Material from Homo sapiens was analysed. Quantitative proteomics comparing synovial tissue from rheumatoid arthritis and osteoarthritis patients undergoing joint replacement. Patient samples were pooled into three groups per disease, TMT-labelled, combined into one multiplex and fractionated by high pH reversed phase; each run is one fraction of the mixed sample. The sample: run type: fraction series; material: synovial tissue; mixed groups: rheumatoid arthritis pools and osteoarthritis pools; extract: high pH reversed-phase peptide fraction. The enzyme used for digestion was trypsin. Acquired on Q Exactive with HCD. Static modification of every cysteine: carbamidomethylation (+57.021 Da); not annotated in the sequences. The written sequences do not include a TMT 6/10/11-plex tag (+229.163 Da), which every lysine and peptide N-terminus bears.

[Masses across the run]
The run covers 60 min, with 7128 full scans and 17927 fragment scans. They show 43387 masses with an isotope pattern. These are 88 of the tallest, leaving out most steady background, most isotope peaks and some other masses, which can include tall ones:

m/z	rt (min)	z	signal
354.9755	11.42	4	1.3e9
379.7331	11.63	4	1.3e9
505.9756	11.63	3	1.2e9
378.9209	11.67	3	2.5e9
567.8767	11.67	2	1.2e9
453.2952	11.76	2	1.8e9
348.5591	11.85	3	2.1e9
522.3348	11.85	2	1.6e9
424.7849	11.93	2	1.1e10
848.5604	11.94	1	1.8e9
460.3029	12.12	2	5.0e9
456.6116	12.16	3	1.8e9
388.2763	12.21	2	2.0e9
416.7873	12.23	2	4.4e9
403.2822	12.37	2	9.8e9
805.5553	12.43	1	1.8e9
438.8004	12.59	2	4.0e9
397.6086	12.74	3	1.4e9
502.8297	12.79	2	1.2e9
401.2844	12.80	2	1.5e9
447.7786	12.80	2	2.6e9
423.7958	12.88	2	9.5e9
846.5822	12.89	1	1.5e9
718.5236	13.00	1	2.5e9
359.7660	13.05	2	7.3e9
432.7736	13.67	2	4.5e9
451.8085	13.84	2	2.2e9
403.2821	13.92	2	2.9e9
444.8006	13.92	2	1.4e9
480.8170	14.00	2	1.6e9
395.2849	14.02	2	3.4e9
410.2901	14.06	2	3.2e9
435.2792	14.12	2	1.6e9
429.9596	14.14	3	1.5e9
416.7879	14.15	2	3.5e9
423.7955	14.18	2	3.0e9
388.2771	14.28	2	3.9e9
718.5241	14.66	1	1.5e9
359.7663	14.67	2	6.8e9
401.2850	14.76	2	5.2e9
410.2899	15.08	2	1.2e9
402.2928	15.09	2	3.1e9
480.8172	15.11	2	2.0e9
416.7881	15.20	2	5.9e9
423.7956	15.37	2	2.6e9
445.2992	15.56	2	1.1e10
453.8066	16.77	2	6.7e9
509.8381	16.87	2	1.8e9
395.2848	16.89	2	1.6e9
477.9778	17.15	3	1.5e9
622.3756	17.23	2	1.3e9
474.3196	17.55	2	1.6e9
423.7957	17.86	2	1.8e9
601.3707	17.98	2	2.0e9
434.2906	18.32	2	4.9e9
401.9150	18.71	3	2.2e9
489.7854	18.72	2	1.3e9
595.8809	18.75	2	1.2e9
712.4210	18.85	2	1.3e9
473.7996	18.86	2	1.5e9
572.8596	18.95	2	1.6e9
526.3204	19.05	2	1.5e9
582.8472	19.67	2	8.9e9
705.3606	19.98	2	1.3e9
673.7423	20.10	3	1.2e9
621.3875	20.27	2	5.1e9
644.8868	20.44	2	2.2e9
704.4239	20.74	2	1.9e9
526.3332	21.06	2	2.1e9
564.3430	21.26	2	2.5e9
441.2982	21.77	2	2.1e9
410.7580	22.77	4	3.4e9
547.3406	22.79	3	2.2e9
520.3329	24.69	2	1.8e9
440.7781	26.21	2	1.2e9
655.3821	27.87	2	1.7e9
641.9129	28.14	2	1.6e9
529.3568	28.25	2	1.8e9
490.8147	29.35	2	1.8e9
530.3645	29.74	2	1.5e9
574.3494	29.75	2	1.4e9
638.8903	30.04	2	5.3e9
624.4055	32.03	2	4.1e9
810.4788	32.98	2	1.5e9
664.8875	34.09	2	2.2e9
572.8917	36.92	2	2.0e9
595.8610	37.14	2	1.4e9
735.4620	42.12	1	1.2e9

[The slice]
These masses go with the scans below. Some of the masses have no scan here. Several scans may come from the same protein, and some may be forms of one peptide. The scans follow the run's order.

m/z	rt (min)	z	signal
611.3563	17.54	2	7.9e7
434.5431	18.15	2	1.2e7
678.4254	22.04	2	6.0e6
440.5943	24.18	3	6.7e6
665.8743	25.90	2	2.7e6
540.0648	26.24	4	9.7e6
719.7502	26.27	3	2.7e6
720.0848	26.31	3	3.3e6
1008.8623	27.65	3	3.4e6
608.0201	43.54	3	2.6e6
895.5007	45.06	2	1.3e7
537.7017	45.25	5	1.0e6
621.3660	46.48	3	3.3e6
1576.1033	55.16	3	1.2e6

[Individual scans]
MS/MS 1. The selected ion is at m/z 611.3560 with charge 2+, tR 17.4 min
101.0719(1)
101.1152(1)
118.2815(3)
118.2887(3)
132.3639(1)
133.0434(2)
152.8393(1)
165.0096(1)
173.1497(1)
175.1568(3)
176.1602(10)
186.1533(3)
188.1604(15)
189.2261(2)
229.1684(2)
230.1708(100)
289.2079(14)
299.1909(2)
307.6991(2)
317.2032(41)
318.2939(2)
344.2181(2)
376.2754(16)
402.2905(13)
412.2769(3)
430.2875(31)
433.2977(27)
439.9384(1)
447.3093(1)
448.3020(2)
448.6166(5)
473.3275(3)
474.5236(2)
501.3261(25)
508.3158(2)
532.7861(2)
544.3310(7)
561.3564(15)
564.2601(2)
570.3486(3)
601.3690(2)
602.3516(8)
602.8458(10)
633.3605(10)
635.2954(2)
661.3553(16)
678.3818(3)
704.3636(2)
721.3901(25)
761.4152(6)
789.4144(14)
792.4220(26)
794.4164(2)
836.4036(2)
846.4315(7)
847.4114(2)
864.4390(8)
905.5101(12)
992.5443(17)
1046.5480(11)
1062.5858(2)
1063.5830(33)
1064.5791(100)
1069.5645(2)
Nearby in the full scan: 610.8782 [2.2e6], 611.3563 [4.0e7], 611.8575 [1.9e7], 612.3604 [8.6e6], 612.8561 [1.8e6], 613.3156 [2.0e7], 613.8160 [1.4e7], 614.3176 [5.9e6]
Explained peaks:
- y1, 376.28
- y2, 433.30
- y3, 561.36
- y6, 905.51
- b1, 317.20
- b4, 661.36
- b5, 789.41
- b6, 846.43
- y3-NH3, 544.33
- a1, 289.21
- a4, 633.36
- a5, 761.42
- parent-H2O^2, 602.35
- parent-NH3^2, 602.85
- Q immonium, 101.07
- tag ion, 230.17
Best hit: SWASQGK (very weak)
From: Uncharacterized protein C19orf44 (C19orf44, Q9H6X5), if the peptide is right

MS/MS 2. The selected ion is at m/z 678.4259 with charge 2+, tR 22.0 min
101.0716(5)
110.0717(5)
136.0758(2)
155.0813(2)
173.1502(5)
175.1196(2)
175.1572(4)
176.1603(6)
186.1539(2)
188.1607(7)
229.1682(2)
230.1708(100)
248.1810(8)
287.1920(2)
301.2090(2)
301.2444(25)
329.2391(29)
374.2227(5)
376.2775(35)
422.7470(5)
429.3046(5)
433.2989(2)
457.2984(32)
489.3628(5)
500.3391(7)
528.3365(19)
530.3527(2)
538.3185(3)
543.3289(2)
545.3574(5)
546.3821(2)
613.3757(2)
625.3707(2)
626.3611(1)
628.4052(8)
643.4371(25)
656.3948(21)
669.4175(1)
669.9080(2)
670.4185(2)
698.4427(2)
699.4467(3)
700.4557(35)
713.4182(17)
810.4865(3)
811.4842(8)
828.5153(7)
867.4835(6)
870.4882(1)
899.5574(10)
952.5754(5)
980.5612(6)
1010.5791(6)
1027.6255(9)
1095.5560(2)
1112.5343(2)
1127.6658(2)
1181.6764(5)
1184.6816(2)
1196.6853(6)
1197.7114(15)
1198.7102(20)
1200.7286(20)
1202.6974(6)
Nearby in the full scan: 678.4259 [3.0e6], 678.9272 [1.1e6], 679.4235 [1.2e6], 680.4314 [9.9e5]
Explained peaks:
- y1, 376.28
- y2, 489.36
- y3, 546.38
- y4, 643.44
- y5, 700.46
- y6, 828.52
- y7, 899.56
- b1, 329.24
- b2, 457.30
- b3, 528.34
- b4, 656.39
- b5, 713.42
- b7, 867.48
- y6-NH3, 811.48
- y8-NH3, 1010.58
- a1, 301.24
- a2, 429.30
- a3, 500.34
- parent-H2O^2, 669.42
- parent-NH3^2, 669.91
- int(GP), 155.08
- Q immonium, 101.07
- tag ion, 230.17
Best hit: VQAQGPGLK (very strong)
From: Filamin-B (FLNB, O75369)

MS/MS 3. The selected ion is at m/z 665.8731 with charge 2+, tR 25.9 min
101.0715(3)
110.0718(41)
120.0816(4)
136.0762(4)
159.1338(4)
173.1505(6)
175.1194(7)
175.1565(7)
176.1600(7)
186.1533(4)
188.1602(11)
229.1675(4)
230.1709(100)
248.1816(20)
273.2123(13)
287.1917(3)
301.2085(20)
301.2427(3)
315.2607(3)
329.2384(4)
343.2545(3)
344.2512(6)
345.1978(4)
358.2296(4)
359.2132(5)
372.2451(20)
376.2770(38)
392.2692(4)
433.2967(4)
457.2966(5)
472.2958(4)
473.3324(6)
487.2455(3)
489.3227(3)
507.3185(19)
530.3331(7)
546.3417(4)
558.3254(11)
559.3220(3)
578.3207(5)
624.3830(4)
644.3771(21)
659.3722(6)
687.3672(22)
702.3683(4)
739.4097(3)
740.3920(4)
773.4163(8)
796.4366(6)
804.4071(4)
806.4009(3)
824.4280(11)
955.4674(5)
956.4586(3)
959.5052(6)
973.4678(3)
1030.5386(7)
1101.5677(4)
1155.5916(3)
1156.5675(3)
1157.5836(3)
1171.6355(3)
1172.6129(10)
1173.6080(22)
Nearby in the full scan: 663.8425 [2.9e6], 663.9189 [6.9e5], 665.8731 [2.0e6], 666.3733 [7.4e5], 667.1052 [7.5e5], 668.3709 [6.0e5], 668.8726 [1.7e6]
Explained peaks:
- y1, 376.28
- y2, 507.32
- y3, 644.38
- y4, 773.42
- y5, 959.51
- y6, 1030.54
- b1, 301.21
- b2, 372.25
- b3, 558.33
- b4, 687.37
- b5, 824.43
- b6, 955.47
- a1, 273.21
- a2, 344.25
- a3, 530.33
- a4, 659.37
- a5, 796.44
- H immonium, 110.07
- tag ion, 230.17
Best hit: AAWEHMK (very strong)
From: Peroxisomal multifunctional enzyme type 2 (HSD17B4, P51659)

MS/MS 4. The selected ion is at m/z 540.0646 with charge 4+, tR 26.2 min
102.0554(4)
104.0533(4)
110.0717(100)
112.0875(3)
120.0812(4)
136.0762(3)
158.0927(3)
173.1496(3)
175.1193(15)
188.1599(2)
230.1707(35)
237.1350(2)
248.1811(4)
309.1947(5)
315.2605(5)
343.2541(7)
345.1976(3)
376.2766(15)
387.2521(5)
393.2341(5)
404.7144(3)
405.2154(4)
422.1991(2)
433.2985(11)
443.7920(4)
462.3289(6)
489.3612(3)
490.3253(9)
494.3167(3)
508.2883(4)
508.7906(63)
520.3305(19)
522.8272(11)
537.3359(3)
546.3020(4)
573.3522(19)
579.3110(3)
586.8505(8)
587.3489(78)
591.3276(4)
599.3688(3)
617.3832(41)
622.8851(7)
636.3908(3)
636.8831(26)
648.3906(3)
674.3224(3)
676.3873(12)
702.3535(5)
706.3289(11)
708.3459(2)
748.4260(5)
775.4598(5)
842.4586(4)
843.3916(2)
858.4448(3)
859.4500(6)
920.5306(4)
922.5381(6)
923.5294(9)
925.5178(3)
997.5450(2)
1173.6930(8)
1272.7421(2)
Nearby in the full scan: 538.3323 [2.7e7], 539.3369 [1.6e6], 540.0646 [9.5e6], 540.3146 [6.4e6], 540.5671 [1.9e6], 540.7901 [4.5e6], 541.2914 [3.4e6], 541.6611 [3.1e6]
Explained peaks:
- y1, 376.28
- y2, 433.30
- y3, 520.33
- y4, 617.38
- y4^2, 309.19
- y5, 748.43
- b3^2, 387.25
- b4^2, 443.79
- b5^2, 494.32
- b6^2, 522.83
- b7, 1173.69
- b7^2, 587.35
- b8^2, 636.88
- y4-H2O, 599.37
- int(VH), 237.14
- E immonium, 102.06
- M immonium, 104.05
- H immonium, 110.07
- tag ion, 230.17
Best hit: KGEITGEVHMPSGK (very strong)
From: Filamin-B (FLNB, O75369)

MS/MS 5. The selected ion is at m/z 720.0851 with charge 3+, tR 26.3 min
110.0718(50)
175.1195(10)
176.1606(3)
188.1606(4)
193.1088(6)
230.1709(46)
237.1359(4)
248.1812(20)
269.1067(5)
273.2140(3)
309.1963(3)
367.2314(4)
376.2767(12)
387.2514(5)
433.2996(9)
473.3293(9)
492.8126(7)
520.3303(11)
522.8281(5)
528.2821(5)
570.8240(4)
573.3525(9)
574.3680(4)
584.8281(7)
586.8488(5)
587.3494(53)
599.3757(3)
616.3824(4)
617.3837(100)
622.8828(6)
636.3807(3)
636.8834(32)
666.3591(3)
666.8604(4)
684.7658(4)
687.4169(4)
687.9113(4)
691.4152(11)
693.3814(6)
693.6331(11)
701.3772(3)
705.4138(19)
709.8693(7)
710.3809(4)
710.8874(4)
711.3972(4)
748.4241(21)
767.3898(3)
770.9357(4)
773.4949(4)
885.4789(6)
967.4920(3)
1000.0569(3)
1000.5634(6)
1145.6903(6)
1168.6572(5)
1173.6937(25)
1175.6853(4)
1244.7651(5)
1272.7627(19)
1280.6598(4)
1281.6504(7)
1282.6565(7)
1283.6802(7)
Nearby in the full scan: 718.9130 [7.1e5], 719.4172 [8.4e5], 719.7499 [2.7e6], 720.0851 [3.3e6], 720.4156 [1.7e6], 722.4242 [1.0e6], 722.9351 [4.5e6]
Explained peaks:
- y1, 376.28
- y2, 433.30
- y3, 520.33
- y4, 617.38
- y4^2, 309.20
- y5, 748.42
- y6, 885.48
- b3, 773.49
- b3^2, 387.25
- b6^2, 522.83
- b7, 1173.69
- b7^2, 587.35
- b8, 1272.76
- b8^2, 636.88
- b9^2, 705.41
- b10^2, 770.94
- y4-H2O, 599.38
- a7, 1145.69
- a8, 1244.77
- int(VH), 237.14
- int(HM), 269.11
- H immonium, 110.07
- tag ion, 230.17
Best hit: KGEITGEVHMPSGK at M+1 (very strong)
From: Filamin-B (FLNB, O75369)

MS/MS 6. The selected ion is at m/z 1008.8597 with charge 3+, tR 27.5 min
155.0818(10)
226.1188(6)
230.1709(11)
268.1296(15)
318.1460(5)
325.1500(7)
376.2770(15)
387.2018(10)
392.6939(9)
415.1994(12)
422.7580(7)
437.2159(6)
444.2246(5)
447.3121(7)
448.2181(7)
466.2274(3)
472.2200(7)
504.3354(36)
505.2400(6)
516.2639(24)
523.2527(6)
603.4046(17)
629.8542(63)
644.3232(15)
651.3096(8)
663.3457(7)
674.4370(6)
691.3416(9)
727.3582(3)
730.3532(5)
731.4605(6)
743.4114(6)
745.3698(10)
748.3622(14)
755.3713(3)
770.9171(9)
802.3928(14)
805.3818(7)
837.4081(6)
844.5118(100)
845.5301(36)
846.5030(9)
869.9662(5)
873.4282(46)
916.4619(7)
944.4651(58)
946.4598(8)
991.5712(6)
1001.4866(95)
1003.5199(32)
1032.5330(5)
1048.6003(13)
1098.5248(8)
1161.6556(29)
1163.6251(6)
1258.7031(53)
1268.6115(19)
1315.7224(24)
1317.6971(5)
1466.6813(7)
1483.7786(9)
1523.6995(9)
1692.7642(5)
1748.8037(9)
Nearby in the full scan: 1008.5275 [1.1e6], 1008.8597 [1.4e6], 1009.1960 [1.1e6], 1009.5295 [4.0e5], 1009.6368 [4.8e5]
Explained peaks: no assignments
Best hit: unknown

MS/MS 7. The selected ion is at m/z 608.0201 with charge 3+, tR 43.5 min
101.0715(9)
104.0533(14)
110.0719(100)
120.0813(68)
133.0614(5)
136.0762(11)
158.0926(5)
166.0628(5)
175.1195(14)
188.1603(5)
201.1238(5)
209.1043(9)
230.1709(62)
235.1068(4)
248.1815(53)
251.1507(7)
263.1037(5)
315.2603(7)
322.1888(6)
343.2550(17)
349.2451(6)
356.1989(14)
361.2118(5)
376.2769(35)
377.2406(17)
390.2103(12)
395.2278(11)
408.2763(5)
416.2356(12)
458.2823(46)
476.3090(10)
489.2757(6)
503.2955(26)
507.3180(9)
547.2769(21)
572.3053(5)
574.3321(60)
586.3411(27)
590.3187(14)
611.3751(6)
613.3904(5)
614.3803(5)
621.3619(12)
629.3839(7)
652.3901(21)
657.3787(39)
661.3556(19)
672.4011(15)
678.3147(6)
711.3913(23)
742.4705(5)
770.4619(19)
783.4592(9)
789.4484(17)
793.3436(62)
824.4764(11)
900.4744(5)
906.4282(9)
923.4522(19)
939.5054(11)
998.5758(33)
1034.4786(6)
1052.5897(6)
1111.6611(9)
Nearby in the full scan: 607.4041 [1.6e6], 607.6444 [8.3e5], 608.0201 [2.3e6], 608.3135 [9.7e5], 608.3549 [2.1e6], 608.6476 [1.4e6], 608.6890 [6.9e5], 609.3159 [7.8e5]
Explained peaks:
- y1, 175.12
- y4, 390.21
- y5, 503.30
- y6, 574.33
- y7, 711.39
- y7^2, 356.20
- y8, 824.48
- y9, 939.51
- y10, 1052.59
- b1, 343.26
- b2, 458.28
- b3, 586.34
- b4, 657.38
- b5, 770.46
- b7, 998.58
- b8, 1111.66
- y1-NH3, 158.09
- a1, 315.26
- a4, 629.38
- a5, 742.47
- int(HA), 209.10
- int(LH), 251.15
- int(LHA), 322.19
- Q immonium, 101.07
- H immonium, 110.07
- tag ion, 230.17
Best hit: LN(deam)QALLDLHALGSAR (very strong)
From: Ferritin light chain (FTL, P02792)

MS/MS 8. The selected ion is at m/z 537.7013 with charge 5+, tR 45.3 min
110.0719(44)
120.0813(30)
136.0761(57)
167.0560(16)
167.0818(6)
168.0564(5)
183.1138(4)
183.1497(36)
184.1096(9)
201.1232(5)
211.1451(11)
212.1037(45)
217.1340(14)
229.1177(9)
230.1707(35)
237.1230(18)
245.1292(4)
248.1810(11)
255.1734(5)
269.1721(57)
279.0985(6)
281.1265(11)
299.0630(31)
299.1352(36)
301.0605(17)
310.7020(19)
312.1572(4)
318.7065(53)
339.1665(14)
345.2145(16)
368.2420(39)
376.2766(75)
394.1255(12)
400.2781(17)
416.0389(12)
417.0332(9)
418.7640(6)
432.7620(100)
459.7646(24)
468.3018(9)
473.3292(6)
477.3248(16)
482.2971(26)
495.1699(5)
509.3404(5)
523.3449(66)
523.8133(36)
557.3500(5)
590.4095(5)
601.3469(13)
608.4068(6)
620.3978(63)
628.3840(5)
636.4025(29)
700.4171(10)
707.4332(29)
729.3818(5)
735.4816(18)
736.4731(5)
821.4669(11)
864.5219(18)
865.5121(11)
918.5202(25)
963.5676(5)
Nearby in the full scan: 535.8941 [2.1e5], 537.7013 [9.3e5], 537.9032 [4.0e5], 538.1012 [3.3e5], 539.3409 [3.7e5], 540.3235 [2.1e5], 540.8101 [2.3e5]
Explained peaks:
- y1, 376.28
- y2, 523.34
- y3, 620.40
- y3^2, 310.70
- y4, 707.43
- y5, 821.47
- y6, 918.52
- y6^2, 459.76
- b2, 400.28
- b3^2, 269.17
- b4, 636.40
- b4^2, 318.71
- b5, 735.48
- b5^2, 368.24
- b6, 864.52
- b6^2, 432.76
- b7, 963.57
- b7^2, 482.30
- b11^2, 729.38
- y4-H2O^2, 345.21
- b8-H2O^2, 523.81
- a3, 509.34
- a4, 608.41
- int(VT-H2O), 183.11
- int(PI-CO), 183.15
- int(PN-CO), 184.11
- int(VT), 201.12
- int(PI), 211.15
- int(PN), 212.10
- int(PF-CO), 217.13
- int(VE), 229.12
- int(PF), 245.13
- int(YD), 279.10
- int(PNS-H2O), 281.13
- int(PNS), 299.14
- int(DVP), 312.16
- int(YDD), 394.13
- int(TYDD), 495.17
- H immonium, 110.07
- F immonium, 120.08
- Y immonium, 136.08
- tag ion, 230.17
Best hit: GLHVVEVTYDDVPIPNSPFK (very strong)
From: Filamin-B (FLNB, O75369)

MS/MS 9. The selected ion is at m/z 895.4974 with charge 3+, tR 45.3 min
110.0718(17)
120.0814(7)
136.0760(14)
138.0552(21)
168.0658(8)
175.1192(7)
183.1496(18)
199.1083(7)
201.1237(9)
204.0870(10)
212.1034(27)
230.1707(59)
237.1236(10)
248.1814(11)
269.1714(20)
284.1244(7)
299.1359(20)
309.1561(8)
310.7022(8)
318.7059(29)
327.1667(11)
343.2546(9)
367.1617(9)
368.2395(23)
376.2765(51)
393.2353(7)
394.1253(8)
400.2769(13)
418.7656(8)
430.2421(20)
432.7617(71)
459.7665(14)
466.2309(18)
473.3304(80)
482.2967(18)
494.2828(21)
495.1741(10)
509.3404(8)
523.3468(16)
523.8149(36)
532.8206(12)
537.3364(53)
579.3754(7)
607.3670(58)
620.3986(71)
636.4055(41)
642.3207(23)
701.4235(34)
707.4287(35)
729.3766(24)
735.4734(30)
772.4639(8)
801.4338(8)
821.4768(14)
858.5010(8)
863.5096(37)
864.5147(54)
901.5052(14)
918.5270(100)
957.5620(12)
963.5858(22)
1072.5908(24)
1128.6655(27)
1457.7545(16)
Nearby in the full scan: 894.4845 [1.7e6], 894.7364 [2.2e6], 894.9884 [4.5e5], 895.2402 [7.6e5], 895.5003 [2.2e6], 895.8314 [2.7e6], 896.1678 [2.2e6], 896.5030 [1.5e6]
Same neutral mass as scan 8, in a different charge state and at about the same time. The peaks in common include that scan's y1, y2, y3, y3^2, y4, y5, y6 and y6^2.
Explained peaks:
- y1, 376.28
- y2, 523.35
- y3, 620.40
- y3^2, 310.70
- y4, 707.43
- y5, 821.48
- y6, 918.53
- y6^2, 459.77
- y8, 1128.67
- b2, 400.28
- b3, 537.34
- b3^2, 269.17
- b4, 636.41
- b4^2, 318.71
- b5, 735.47
- b5^2, 368.24
- b6, 864.51
- b6^2, 432.76
- b7, 963.59
- b7^2, 482.30
- b8^2, 532.82
- b11, 1457.75
- b11^2, 729.38
- y6-NH3, 901.51
- b8-H2O^2, 523.81
- a3, 509.34
- int(VT), 201.12
- int(PN), 212.10
- int(PNS), 299.14
- int(YDD), 394.13
- int(TYDD), 495.17
- H immonium, 110.07
- F immonium, 120.08
- Y immonium, 136.08
- tag ion, 230.17
Best hit: GLHVVEVTYDDVPIPNSPFK (very strong)
From: Filamin-B (FLNB, O75369)

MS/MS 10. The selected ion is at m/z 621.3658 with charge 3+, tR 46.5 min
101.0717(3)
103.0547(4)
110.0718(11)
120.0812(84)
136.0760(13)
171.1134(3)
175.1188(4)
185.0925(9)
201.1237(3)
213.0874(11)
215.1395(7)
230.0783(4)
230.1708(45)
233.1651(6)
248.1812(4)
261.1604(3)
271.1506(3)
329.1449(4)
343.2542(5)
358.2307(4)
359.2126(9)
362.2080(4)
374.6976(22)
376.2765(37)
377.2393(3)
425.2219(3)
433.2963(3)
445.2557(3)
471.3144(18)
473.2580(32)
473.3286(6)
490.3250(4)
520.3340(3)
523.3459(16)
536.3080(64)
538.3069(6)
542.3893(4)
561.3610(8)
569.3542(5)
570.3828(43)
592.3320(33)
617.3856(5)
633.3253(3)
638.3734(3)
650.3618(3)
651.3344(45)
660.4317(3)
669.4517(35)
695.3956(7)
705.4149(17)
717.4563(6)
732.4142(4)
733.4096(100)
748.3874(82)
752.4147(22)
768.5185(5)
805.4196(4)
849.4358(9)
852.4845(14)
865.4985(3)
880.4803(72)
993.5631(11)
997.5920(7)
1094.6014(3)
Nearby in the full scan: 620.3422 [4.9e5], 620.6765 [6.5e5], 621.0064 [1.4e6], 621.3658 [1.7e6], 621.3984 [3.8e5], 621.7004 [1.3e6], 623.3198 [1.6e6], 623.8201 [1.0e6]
Explained peaks:
- y1, 376.28
- y2, 523.35
- y3, 638.37
- y4, 695.40
- y5, 752.41
- y6, 865.50
- b2, 358.23
- b3, 471.31
- b4, 570.38
- b5, 669.45
- b6, 768.52
- b8, 997.59
- a4, 542.39
- int(GGD), 230.08
- int(VND), 329.14
- F immonium, 120.08
- tag ion, 230.17
Best hit: GALVVVNDLGGDFK (very strong)
From: Peroxisomal multifunctional enzyme type 2 (HSD17B4, P51659)
Probable second peptide in the scan: FIAVGYVDDTQFVR [z=3] - y1 175.12, b2 490.33, b3 561.36, y5 650.36, b4 660.43, b5 717.46

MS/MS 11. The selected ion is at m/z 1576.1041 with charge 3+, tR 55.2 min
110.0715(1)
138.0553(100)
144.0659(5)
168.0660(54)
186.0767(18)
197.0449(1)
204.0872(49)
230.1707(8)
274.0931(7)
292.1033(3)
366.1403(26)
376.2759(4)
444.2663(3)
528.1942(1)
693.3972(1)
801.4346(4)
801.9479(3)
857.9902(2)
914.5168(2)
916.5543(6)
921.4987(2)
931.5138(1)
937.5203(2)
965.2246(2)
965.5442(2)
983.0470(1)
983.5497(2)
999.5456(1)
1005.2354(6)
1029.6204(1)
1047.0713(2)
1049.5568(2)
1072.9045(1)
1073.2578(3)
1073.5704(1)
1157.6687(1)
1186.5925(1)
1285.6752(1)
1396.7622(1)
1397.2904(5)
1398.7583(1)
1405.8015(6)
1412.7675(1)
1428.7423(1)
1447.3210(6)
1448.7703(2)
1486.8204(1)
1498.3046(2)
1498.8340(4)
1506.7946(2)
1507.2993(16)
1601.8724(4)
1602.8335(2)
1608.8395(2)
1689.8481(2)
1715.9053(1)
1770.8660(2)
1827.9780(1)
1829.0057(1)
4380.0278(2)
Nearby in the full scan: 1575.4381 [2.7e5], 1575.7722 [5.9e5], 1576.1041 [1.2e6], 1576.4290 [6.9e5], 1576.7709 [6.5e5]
Explained peaks:
- y1, 376.28
- y6, 983.55
- b2, 444.27
- b4, 916.55
- b5, 1029.62
- b10, 1601.87
- b10^2, 801.43
- b11^2, 857.99
- b12^2, 914.52
- b13^2, 983.05
- b14^2, 1047.07
- y6-H2O, 965.54
- HexNAc fragment, 138.06
- HexNAc fragment, 144.07
- HexNAc-2H2O, 168.07
- HexNAc-H2O, 186.08
- HexNAc, 204.09
- NeuAc-H2O, 274.09
- NeuAc, 292.10
- HexHexNAc, 366.14
- Hex2HexNAc, 528.19
- Y0^3, 937.52
- Y1^3, 1005.24
- Y2^3, 1072.90
- Y0^2, 1405.80
- H immonium, 110.07
- tag ion, 230.17
Best hit: VDKDLQSLEDILHQVEN(HexNAc4Hex5NeuAc1)K at M+2 (strong)
From: Fibrinogen gamma chain (FGG, P02679)

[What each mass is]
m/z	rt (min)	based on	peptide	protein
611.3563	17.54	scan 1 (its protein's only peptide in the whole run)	SWASQGK (only a guess)	C19orf44, if the peptide is right (rests on one peptide)
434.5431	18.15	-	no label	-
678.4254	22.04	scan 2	VQAQGPGLK	FLNB
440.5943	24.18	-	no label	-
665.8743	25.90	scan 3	AAWEHMK	HSD17B4
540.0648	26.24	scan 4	KGEITGEVHMPSGK	FLNB
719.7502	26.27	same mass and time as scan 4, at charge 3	KGEITGEVHMPSGK	FLNB
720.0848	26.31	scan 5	KGEITGEVHMPSGK at M+1	FLNB
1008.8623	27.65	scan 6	no label	-
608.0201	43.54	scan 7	LN(deam)QALLDLHALGSAR	FTL
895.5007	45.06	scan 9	GLHVVEVTYDDVPIPNSPFK	FLNB
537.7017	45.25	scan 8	GLHVVEVTYDDVPIPNSPFK	FLNB
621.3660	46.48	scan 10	GALVVVNDLGGDFK	HSD17B4
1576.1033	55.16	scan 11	VDKDLQSLEDILHQVEN(HexNAc4Hex5NeuAc1)K at M+2	FGG

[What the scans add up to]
- Scans 2, 4, 5, 8 and 9: 3 peptides of Filamin-B (FLNB, O75369). These scans cover residues 1300-1319, 1331-1339 and 1757-1770 of its 2602 residues.
- Scans 3 and 10: 2 peptides of Peroxisomal multifunctional enzyme type 2 (HSD17B4, P51659). These scans cover residues 33-46 and 133-139 of its 736 residues.